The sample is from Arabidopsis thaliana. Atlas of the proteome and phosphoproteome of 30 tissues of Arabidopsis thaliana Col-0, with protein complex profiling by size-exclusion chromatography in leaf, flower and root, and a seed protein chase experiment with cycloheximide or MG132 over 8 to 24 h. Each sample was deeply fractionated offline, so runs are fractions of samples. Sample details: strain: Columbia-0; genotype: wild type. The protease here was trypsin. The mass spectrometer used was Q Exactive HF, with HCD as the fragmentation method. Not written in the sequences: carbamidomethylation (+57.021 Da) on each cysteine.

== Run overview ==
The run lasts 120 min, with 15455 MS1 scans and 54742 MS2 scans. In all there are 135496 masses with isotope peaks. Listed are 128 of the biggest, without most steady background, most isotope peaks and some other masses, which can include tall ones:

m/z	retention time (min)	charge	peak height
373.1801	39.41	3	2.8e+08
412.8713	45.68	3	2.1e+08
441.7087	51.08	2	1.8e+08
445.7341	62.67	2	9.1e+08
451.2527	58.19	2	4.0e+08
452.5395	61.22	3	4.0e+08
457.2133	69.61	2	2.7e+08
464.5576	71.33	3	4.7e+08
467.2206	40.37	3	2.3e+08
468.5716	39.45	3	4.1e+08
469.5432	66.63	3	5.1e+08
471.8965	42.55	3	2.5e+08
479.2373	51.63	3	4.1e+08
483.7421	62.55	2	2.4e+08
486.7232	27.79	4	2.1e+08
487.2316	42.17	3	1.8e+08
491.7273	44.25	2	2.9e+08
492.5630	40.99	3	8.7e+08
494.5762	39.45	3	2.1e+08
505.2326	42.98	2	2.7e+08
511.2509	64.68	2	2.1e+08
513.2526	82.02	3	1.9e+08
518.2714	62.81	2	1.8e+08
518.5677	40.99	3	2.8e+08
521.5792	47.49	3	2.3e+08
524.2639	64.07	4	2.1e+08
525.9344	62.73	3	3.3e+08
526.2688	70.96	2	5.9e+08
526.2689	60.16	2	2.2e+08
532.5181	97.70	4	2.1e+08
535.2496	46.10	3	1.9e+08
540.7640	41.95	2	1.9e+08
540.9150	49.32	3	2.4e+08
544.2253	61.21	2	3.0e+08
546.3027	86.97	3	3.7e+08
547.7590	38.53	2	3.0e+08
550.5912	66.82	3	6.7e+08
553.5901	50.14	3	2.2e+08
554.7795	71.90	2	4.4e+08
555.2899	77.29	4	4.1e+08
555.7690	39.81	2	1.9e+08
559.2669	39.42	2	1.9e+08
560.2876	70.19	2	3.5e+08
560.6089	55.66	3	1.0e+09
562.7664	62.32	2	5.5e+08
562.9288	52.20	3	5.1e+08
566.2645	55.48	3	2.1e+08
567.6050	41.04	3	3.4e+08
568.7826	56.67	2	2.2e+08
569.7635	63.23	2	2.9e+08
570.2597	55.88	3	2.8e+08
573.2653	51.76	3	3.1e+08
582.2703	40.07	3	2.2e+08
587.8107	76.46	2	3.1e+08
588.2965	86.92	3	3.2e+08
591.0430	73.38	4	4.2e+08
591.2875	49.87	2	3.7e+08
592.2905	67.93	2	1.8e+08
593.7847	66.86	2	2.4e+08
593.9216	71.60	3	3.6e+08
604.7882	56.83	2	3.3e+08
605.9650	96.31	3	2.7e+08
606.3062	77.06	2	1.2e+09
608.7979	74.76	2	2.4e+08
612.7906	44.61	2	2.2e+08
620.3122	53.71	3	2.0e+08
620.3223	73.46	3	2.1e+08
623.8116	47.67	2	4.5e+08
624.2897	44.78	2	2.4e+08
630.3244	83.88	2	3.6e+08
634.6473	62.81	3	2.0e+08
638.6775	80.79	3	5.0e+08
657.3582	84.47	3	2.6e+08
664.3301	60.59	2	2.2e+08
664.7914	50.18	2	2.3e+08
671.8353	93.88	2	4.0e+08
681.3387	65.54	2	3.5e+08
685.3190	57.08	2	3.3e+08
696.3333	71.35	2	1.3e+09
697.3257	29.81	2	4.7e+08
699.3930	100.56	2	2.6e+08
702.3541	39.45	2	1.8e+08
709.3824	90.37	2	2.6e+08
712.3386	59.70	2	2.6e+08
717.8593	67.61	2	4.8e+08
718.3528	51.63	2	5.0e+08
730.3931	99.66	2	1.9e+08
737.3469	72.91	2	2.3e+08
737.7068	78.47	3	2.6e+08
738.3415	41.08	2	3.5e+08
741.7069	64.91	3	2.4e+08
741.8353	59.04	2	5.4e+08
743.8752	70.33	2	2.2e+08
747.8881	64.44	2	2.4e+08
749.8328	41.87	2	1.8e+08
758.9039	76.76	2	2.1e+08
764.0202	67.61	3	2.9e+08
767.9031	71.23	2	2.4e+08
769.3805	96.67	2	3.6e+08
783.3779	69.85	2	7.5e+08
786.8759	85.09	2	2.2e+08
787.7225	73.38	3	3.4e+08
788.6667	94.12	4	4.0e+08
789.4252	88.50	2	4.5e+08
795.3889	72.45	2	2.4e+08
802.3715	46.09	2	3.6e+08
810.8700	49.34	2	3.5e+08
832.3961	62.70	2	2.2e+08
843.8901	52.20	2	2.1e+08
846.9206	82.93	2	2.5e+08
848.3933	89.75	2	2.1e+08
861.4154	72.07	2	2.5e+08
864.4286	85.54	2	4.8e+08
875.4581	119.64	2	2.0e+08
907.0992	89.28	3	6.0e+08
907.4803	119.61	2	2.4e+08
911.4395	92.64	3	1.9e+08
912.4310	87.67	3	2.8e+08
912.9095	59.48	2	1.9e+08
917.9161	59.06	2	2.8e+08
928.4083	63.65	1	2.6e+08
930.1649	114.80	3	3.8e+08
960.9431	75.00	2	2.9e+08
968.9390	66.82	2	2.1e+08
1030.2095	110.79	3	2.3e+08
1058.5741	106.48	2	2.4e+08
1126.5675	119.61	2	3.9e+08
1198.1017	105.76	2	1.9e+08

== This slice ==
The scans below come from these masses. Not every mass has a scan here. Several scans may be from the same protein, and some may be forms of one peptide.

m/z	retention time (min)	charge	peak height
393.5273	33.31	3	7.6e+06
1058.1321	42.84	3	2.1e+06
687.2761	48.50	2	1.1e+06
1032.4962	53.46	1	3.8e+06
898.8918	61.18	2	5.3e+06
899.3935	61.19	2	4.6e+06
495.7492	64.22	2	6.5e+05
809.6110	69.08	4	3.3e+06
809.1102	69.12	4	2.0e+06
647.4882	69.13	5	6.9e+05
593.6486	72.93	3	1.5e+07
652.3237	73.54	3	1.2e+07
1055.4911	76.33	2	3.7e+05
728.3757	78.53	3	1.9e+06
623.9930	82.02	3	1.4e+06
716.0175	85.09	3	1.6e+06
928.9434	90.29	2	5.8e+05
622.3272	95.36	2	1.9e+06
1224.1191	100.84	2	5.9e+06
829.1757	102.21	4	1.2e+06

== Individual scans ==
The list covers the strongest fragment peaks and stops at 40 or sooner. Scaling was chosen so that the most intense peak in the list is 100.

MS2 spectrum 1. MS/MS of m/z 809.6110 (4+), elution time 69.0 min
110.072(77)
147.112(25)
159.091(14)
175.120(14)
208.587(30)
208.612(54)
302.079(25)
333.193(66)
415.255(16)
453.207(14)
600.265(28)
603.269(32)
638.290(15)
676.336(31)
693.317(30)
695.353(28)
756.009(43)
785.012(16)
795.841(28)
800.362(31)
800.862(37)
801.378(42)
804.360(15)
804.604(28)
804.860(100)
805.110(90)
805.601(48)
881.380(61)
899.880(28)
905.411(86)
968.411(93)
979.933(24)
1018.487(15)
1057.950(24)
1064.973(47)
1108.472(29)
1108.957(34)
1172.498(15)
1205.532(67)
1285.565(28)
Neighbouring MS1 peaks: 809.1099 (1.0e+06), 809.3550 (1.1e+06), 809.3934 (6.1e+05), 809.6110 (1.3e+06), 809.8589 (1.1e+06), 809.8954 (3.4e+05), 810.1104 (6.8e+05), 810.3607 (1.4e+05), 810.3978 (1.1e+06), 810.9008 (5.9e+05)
Likeliest peptide: RFESGVNDLTSNDHAGEELGHSGMNIMCR selected as M+2
Conf.: highly likely, 90%
Other contenders: n/a
Assigned peaks:
175.12: y(1) +R
693.32: y(5)
881.38: y(7) +GM
968.41: y(8) +S
638.29: y(11) 2+ +LGH
795.84: y(14) 2+ +GEE
899.88: y(16) 2+ +HA
600.27: y(16) 3+
1057.95: y(19) 2+ +SND
1108.47: y(20) 2+ +T
676.34: b(6)
905.41: b(8) +ND
453.21: b(8) 2+
1018.49: b(9) +L
979.93: b(18) 2+
1064.97: b(20) 2+ +LG
756.01: b(21) 3+ +H
785.01: b(22) 3+ +S
1205.53: b(23) 2+ +G
804.60: parent-H2O 4+
804.86: parent-NH3 4+
110.07: imm. H
805.11: parent-NH3 4+ M+1

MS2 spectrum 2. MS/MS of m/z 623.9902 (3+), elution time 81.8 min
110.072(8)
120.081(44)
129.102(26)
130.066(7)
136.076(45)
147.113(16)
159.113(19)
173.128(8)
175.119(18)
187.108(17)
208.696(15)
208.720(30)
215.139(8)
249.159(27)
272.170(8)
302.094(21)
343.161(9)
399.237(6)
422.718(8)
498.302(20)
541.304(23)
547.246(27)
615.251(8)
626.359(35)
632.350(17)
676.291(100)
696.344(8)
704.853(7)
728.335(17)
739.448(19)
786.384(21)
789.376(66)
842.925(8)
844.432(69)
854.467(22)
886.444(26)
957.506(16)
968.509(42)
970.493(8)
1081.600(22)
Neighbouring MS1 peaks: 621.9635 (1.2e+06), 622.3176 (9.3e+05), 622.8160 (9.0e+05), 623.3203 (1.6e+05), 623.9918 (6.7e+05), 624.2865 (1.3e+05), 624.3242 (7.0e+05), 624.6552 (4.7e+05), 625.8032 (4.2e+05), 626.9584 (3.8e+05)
Likeliest peptide: RLEVQLDNLIEENER
Conf.: highly likely, 90%
Other contenders: n/a
Assigned peaks:
175.12: y(1) +R
547.25: y(4) +ENE
676.29: y(5) +E
789.38: y(6) +I
399.24: b(3) +RLE
498.30: b(4) +V
626.36: b(5) +Q
739.45: b(6) +L
854.47: b(7) +D
968.51: b(8) +N
1081.60: b(9) +L
541.30: b(9) 2+
343.16: LDN internal

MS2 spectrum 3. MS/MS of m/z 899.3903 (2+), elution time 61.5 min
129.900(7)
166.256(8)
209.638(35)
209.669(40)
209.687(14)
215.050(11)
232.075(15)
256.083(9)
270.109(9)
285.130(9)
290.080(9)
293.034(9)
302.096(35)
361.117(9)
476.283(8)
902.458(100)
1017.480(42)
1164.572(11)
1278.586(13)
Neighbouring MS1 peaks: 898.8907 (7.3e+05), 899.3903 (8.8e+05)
Likeliest peptide: ACEGTNFDPVDDTVTR selected as M+1
Conf.: highly likely, 90%
Other contenders: n/a
Assigned peaks:
476.28: y(4)
902.46: y(8)
1017.48: y(9) +D
1164.57: y(10) +F
1278.59: y(11) +N
232.08: b(2) +AC
361.12: b(3) +E
290.08: CE internal

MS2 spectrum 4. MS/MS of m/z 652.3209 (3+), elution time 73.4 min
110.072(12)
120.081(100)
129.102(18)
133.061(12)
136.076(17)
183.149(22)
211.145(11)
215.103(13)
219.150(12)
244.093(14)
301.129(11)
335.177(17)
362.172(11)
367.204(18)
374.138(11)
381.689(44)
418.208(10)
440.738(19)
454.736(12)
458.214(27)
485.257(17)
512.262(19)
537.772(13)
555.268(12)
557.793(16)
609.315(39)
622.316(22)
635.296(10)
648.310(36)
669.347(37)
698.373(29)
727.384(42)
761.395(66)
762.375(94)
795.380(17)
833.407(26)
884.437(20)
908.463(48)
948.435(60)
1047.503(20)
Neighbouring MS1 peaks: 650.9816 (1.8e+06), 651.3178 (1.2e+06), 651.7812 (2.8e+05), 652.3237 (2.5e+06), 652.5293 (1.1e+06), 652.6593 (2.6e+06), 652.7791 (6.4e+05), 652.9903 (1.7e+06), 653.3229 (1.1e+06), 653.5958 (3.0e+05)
Likeliest peptide: LPHGDQLFVDAPEM[+15.9949]IEK
Conf.: highly likely, 90%
Other contenders: n/a
Assigned peaks:
762.38: y(6)
381.69: y(6) 2+
833.41: y(7) +A
948.44: y(8) +D
1047.50: y(9) +V
211.15: b(2) +LP
648.31: b(6)
761.40: b(7) +L
908.46: b(8) +F
454.74: b(8) 2+
129.10: y(1)-H2O
698.37: y(6)-CH4SO
884.44: y(8)-CH4SO
795.38: y(14)-H2O 2+
183.15: a(2)
215.10: VD internal
244.09: DQ internal
362.17: FVD internal
374.14: PEM[+15.9949] internal
110.07: imm. H
120.08: imm. F

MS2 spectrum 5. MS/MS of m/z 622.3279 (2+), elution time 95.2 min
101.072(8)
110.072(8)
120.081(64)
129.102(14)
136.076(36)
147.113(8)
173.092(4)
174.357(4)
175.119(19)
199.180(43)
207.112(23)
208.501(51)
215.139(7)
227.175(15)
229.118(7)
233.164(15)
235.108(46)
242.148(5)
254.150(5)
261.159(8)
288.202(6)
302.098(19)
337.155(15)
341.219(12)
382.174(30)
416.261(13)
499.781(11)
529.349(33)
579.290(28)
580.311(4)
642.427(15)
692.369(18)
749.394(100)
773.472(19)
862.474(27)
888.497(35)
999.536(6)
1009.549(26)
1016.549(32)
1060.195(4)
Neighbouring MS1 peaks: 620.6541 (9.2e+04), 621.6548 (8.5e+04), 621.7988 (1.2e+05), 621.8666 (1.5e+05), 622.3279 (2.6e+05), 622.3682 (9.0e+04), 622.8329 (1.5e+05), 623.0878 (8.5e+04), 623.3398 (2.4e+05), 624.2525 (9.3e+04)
Likeliest peptide: YAFIGLGFAER
Conf.: almost certain, 99%
Other contenders: n/a
Assigned peaks:
175.12: y(1) +R
579.29: y(5)
692.37: y(6) +L
749.39: y(7) +G
862.47: y(8) +I
1009.55: y(9) +F
235.11: b(2) +YA
382.17: b(3) +F
207.11: a(2)
233.16: FI-CO internal
261.16: FI internal
341.22: IGLG internal
120.08: imm. F
136.08: imm. Y

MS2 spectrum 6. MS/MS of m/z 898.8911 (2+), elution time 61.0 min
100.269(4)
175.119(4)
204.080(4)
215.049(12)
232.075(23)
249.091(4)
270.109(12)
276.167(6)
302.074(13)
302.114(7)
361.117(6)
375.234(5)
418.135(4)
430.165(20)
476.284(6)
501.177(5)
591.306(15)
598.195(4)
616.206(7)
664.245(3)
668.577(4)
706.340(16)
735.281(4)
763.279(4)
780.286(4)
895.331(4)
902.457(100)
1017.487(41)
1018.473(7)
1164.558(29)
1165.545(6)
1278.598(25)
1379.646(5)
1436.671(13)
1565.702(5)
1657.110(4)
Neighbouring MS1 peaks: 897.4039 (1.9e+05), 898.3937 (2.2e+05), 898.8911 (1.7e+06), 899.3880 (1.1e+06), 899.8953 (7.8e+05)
Likeliest peptide: ACEGTNFDPVDDTVTR
Conf.: almost certain, 99%
Other contenders: n/a
Assigned peaks:
175.12: y(1) +R
276.17: y(2) +T
375.23: y(3) +V
476.28: y(4) +T
591.31: y(5) +D
706.34: y(6) +D
902.46: y(8) +PV
1017.49: y(9) +D
1164.56: y(10) +F
1278.60: y(11) +N
1379.65: y(12) +T
1436.67: y(13) +G
1565.70: y(14) +E
232.08: b(2) +AC
361.12: b(3) +E
418.14: b(4) +G
780.29: b(7) +TNF
895.33: b(8) +D
501.18: b(5)-H2O
616.21: b(6)-NH3
763.28: b(7)-NH3
204.08: a(2)

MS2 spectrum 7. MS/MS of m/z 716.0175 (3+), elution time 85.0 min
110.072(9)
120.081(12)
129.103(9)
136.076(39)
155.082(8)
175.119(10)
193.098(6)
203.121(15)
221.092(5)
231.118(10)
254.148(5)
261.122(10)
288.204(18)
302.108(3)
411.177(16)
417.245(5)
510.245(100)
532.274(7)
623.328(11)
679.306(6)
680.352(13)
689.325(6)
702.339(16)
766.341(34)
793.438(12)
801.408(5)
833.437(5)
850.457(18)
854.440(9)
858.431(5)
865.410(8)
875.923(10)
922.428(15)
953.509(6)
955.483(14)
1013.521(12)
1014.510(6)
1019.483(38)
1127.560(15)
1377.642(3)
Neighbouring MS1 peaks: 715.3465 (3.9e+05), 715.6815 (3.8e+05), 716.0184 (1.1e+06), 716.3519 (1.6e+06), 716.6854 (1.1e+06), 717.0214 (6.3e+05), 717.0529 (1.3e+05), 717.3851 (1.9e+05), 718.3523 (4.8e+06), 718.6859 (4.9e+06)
Likeliest peptide: SWHVLGLGYNPGVSM[+15.9949]DEIR
Conf.: almost certain, 99%
Other contenders: n/a
Assigned peaks:
175.12: y(1) +R
288.20: y(2) +I
417.25: y(3) +E
532.27: y(4) +D
679.31: y(5) +M[+15.9949]
766.34: y(6) +S
865.41: y(7) +V
922.43: y(8) +G
1019.48: y(9) +P
411.18: b(3) +SWH
510.25: b(4) +V
623.33: b(5) +L
680.35: b(6) +G
793.44: b(7) +L
850.46: b(8) +G
1013.52: b(9) +Y
1127.56: b(10) +N
702.34: y(6)-CH4SO
801.41: y(7)-CH4SO
858.43: y(8)-CH4SO
955.48: y(9)-CH4SO
155.08: PG internal
193.10: GY-CO internal
221.09: GY internal
254.15: PGV internal
110.07: imm. H
136.08: imm. Y

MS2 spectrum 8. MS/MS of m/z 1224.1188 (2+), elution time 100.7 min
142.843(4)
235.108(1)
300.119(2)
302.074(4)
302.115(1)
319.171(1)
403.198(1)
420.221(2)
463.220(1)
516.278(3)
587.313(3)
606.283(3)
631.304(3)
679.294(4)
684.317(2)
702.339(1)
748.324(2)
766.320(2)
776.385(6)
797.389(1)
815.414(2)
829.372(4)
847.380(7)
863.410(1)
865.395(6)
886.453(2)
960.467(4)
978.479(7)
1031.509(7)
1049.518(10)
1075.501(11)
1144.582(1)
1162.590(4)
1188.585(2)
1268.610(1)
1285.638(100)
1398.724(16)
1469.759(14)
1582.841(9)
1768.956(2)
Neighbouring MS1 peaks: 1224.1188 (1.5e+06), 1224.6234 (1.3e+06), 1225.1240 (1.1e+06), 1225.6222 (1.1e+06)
Likeliest peptide: AYLDSESVIAIPLPSDAVGETGSR
Conf.: almost certain, 99%
Other contenders: n/a
Assigned peaks:
319.17: y(3) +GSR
420.22: y(4) +T
606.28: y(6) +GE
776.39: y(8) +AV
1075.50: y(11) +PSD
1188.59: y(12) +L
1285.64: y(13) +P
1398.72: y(14) +I
1469.76: y(15) +A
1582.84: y(16) +I
1768.96: y(18) +SV
235.11: b(2) +AY
463.22: b(4) +LD
679.29: b(6) +SE
766.32: b(7) +S
865.40: b(8) +V
978.48: b(9) +I
1049.52: b(10) +A
1162.59: b(11) +I
403.20: y(4)-NH3
1268.61: y(13)-NH3
748.32: b(7)-H2O
847.38: b(8)-H2O
960.47: b(9)-H2O
1031.51: b(10)-H2O
1144.58: b(11)-H2O
300.12: PSD internal

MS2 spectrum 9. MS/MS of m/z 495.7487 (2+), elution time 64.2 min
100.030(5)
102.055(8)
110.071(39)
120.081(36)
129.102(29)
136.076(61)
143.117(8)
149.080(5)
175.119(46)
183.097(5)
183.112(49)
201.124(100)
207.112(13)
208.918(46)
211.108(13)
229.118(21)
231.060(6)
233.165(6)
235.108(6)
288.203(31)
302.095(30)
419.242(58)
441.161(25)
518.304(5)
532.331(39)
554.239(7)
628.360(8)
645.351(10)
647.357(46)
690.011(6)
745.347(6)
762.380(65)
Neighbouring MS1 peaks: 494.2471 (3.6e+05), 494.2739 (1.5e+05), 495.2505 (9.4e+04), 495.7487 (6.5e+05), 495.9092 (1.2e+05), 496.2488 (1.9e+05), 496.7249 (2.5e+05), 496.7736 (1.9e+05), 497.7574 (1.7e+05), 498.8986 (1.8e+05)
Likeliest peptide: EVDDLMIR
Conf.: almost certain, 99%
Other contenders: n/a
Assigned peaks:
175.12: y(1) +R
288.20: y(2) +I
419.24: y(3) +M
532.33: y(4) +L
647.36: y(5) +D
762.38: y(6) +D
229.12: b(2) +EV
745.35: y(6)-NH3
211.11: b(2)-H2O
441.16: b(4)-H2O
554.24: b(5)-H2O
102.06: a(1)
201.12: a(2)
231.06: DD internal

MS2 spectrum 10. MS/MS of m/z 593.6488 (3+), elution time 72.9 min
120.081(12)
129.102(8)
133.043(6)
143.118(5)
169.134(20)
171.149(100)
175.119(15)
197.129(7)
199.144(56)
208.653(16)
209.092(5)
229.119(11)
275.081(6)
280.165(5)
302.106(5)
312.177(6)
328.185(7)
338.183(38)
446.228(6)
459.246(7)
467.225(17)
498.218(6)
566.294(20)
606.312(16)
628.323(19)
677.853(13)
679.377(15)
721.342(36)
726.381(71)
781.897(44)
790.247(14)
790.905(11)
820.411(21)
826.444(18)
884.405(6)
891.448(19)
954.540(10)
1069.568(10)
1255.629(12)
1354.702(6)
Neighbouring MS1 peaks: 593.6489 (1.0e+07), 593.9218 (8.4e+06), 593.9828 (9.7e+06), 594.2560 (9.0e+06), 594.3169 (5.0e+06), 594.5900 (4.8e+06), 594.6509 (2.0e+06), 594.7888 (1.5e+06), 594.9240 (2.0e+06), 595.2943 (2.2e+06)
Likeliest peptide: VVEPVGEDKFLVEYR
Conf.: almost certain, 99%
Other contenders: n/a
Assigned peaks:
175.12: y(1) +R
338.18: y(2) +Y
467.23: y(3) +E
566.29: y(4) +V
679.38: y(5) +L
826.44: y(6) +F
954.54: y(7) +K
1069.57: y(8) +D
1255.63: y(10) +GE
628.32: y(10) 2+
1354.70: y(11) +V
677.85: y(11) 2+
726.38: y(12) 2+ +P
790.91: y(13) 2+ +E
199.14: b(2) +VV
328.19: b(3) +E
781.90: y(13)-H2O 2+
171.15: a(2)
169.13: PV-CO internal
197.13: PV internal
229.12: VE internal
498.22: PVGED internal
120.08: imm. F
Likely also present: CNNDNGDVAVDFFHR (3+, m/z 593.92): b(2) 275.08, y(2) 312.18, y(3) 459.25, y(4) 606.31, y(5) 721.34, b(7) 790.25, y(6) 820.41, y(7) 891.45

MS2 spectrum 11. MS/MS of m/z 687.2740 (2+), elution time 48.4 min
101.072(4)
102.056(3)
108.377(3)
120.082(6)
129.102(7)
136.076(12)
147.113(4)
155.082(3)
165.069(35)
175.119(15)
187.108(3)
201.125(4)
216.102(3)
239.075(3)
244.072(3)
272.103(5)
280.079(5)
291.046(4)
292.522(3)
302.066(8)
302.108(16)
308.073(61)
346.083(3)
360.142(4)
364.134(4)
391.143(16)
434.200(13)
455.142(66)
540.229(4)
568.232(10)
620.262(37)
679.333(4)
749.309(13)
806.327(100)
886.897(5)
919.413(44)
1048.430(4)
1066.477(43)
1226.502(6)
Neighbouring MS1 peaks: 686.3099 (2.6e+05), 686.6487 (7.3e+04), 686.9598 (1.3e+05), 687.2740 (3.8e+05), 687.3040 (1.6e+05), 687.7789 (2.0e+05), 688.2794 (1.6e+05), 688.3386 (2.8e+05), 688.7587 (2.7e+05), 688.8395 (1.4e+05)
Likeliest peptide: M[+15.9949]CFLGEGEGSDR
Conf.: almost certain, 99%
Other contenders: n/a
Assigned peaks:
175.12: y(1) +R
434.20: y(4) +GSD
620.26: y(6) +GE
749.31: y(7) +E
806.33: y(8) +G
919.41: y(9) +L
1066.48: y(10) +F
1226.50: y(11) +C
308.07: b(2) +M[+15.9949]C
455.14: b(3) +F
568.23: b(4) +L
391.14: b(3)-CH4SO
280.08: a(2)
540.23: a(4)
102.06: imm. E
120.08: imm. F

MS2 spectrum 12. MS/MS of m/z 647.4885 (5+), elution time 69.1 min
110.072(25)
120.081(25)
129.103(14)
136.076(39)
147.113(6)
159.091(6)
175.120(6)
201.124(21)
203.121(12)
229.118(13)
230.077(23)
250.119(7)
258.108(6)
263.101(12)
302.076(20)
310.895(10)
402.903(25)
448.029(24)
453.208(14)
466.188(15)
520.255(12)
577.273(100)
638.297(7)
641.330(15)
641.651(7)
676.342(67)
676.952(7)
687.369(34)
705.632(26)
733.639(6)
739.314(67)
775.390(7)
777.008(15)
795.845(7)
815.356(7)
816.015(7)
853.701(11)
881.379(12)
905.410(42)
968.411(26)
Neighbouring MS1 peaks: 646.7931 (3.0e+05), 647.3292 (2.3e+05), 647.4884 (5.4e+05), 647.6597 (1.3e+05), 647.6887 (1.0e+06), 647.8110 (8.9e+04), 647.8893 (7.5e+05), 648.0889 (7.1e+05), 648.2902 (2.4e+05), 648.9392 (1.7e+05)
Likeliest peptide: RFESGVNDLTSNDHAGEELGHSGMNIMCR
Conf.: highly likely, 90%
Other contenders: n/a
Assigned peaks:
175.12: y(1) +R
466.19: y(3) +MC
881.38: y(7)
968.41: y(8) +S
638.30: y(11) 2+ +LGH
795.85: y(14) 2+ +GEE
705.63: y(19) 3+
739.31: y(20) 3+ +T
777.01: y(21) 3+ +L
815.36: y(22) 3+ +D
520.26: b(4)
577.27: b(5) +G
676.34: b(6) +V
905.41: b(8) +ND
453.21: b(8) 2+
201.12: DL-CO internal
229.12: DL internal
230.08: ND internal
258.11: AGE internal
110.07: imm. H
120.08: imm. F

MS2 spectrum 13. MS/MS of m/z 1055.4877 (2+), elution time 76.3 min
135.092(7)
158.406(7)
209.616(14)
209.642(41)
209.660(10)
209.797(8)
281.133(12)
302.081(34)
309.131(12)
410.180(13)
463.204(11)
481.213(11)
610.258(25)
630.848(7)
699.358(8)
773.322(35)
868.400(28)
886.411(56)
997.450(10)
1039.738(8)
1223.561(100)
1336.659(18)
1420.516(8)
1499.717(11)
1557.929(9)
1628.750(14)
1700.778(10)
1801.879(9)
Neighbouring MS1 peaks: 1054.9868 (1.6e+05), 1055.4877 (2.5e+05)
Likeliest peptide: GGGHTAEYLPEESSIMFQR selected as M+1
Conf.: highly likely, 90%
Other contenders: n/a
Assigned peaks:
1223.56: y(10)
1336.66: y(11) +L
1499.72: y(12) +Y
1628.75: y(13) +E
309.13: b(4)
410.18: b(5) +T
481.21: b(6) +A
610.26: b(7) +E
773.32: b(8) +Y
886.41: b(9) +L
463.20: b(6)-H2O
868.40: b(9)-H2O
281.13: a(4)

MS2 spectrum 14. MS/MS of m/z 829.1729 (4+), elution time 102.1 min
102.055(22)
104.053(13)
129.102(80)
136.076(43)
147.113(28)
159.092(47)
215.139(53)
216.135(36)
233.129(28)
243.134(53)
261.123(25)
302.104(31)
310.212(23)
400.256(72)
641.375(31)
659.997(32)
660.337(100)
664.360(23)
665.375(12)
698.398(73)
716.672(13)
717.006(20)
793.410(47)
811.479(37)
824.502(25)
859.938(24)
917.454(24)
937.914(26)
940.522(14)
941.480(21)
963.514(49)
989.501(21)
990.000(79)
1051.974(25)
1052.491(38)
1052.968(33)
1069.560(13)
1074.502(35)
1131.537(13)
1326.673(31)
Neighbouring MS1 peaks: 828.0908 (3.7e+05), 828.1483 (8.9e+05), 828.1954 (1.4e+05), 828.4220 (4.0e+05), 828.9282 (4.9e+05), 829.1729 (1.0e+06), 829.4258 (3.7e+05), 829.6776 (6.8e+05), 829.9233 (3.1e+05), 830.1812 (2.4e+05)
Likeliest peptide: SKPLVLWLNGGPGCSSVAYGEAEEIGPFHIK selected as M+1
Conf.: about even, 55%
Other contenders: SKPLVLWLN[+0.9840]GGPGCSSVAYGEAEEIGPFHIK - less likely, 35%
A deamidated peptide is hard to tell from a heavier isotope of the unmodified one.
Assigned peaks for the first candidate:
147.11: y(1) +K
641.38: y(5)
698.40: y(6) +G
811.48: y(7) +I
940.52: y(8) +E
1069.56: y(9) +E
1326.67: y(12) +GEA
917.45: y(17) 2+
1074.50: y(20) 2+ +PGC
716.67: y(20) 3+
1131.54: y(22) 2+ +GG
216.14: b(2) +SK
824.50: b(7)
129.10: y(1)-H2O
310.21: PLV internal
102.06: imm. E
136.08: imm. Y
159.09: imm. W
717.01: y(20) 3+ M+1

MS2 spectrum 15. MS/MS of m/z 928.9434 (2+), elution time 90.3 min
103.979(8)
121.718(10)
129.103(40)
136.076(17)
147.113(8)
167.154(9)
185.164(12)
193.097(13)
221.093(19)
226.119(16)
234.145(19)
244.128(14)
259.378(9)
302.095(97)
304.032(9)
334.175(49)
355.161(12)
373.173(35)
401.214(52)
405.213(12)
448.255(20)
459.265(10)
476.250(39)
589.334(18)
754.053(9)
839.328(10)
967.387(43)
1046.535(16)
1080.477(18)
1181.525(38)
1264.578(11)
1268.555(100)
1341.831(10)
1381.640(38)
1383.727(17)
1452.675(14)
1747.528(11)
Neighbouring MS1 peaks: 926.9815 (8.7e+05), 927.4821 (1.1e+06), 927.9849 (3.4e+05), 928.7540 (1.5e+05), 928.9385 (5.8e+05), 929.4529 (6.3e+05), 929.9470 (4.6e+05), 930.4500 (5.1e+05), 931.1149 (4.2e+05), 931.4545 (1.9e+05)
Likeliest peptide: GYLAALSTLQDCYPER
Conf.: almost certain, 99%
Other contenders: n/a
Assigned peaks:
401.21: y(3) +PER
839.33: y(6) +DCY
967.39: y(7) +Q
1080.48: y(8) +L
1181.53: y(9) +T
1268.56: y(10) +S
1381.64: y(11) +L
1452.68: y(12) +A
221.09: b(2) +GY
334.18: b(3) +L
405.21: b(4) +A
476.25: b(5) +A
589.33: b(6) +L
193.10: a(2)
448.26: a(5)
136.08: imm. Y

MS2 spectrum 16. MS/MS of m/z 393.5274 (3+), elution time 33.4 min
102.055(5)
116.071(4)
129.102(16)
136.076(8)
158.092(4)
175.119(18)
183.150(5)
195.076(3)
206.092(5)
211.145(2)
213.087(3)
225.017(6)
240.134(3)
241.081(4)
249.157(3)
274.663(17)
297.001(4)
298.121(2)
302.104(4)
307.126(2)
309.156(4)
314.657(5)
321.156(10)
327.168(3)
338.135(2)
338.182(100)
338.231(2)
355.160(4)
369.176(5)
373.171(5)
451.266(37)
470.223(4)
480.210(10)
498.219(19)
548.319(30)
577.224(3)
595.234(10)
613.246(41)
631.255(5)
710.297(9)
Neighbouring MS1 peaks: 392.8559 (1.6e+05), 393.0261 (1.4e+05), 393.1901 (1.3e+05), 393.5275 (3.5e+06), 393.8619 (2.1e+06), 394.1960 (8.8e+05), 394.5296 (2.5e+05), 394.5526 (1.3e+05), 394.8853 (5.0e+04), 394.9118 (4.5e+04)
Likeliest peptide: EEKEDPLYR
Conf.: almost certain, 99%
Other contenders: n/a
Assigned peaks:
175.12: y(1) +R
338.18: y(2) +Y
451.27: y(3) +L
548.32: y(4) +P
274.66: y(4) 2+
631.26: b(5)
158.09: y(1)-NH3
321.16: y(2)-NH3
241.08: b(2)-H2O
369.18: b(3)-H2O
498.22: b(4)-H2O
613.25: b(5)-H2O
307.13: b(5)-H2O 2+
710.30: b(6)-H2O
102.06: a(1)
183.15: PL-CO internal
211.15: PL internal
213.09: DP internal
355.16: KED-H2O internal
373.17: KED internal
470.22: KEDP internal
136.08: imm. Y

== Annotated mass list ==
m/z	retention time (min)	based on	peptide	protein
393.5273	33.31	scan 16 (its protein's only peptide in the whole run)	EEKEDPLYR	HAG2 (rests on one peptide)
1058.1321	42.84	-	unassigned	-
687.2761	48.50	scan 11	M[+15.9949]CFLGEGEGSDR	PHD finger family protein (Q0WKW1)
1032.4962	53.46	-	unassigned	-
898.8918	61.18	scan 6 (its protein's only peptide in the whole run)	ACEGTNFDPVDDTVTR	MCM9 (rests on one peptide)
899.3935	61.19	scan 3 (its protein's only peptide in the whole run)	ACEGTNFDPVDDTVTR selected as M+1	MCM9 (rests on one peptide)
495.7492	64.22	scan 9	EVDDLMIR	CRAL-TRIO domain-containing protein (A0A178W2W3)
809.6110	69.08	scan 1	RFESGVNDLTSNDHAGEELGHSGMNIMCR selected as M+2	PHD finger family protein (Q0WKW1)
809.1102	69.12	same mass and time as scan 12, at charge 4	RFESGVNDLTSNDHAGEELGHSGMNIMCR	PHD finger family protein (Q0WKW1)
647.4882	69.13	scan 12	RFESGVNDLTSNDHAGEELGHSGMNIMCR	PHD finger family protein (Q0WKW1)
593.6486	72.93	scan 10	VVEPVGEDKFLVEYR	hypothetical protein (A0A7G2DU51)
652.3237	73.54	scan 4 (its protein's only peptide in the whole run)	LPHGDQLFVDAPEM[+15.9949]IEK	At4g31490 (rests on one peptide)
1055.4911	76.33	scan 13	GGGHTAEYLPEESSIMFQR selected as M+1	SCPL9
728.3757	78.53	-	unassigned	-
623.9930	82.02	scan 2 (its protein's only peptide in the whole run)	RLEVQLDNLIEENER	KINUA (rests on one peptide)
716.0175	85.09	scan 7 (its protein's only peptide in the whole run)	SWHVLGLGYNPGVSM[+15.9949]DEIR	GAUT9 (rests on one peptide)
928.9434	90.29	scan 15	GYLAALSTLQDCYPER	CRAL-TRIO domain-containing protein (A0A178W2W3)
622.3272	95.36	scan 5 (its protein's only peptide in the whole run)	YAFIGLGFAER	At1g03900 (rests on one peptide)
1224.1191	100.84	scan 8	AYLDSESVIAIPLPSDAVGETGSR	MKP1
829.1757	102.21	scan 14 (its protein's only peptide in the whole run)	SKPLVLWLNGGPGCSSVAYGEAEEIGPFHIK selected as M+1 (uncertain)	SCPL29 (rests on one peptide)

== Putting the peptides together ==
- Scans 1, 11 and 12: 2 peptides of PHD finger family protein (At3g08020, Q0WKW1). These scans cover residues 121-161 of its 779 residues.
- Scans 9 and 15: 2 peptides of CRAL-TRIO domain-containing protein (At1g01630, A0A178W2W3). These scans cover residues 47-54 and 171-186 of its 255 residues.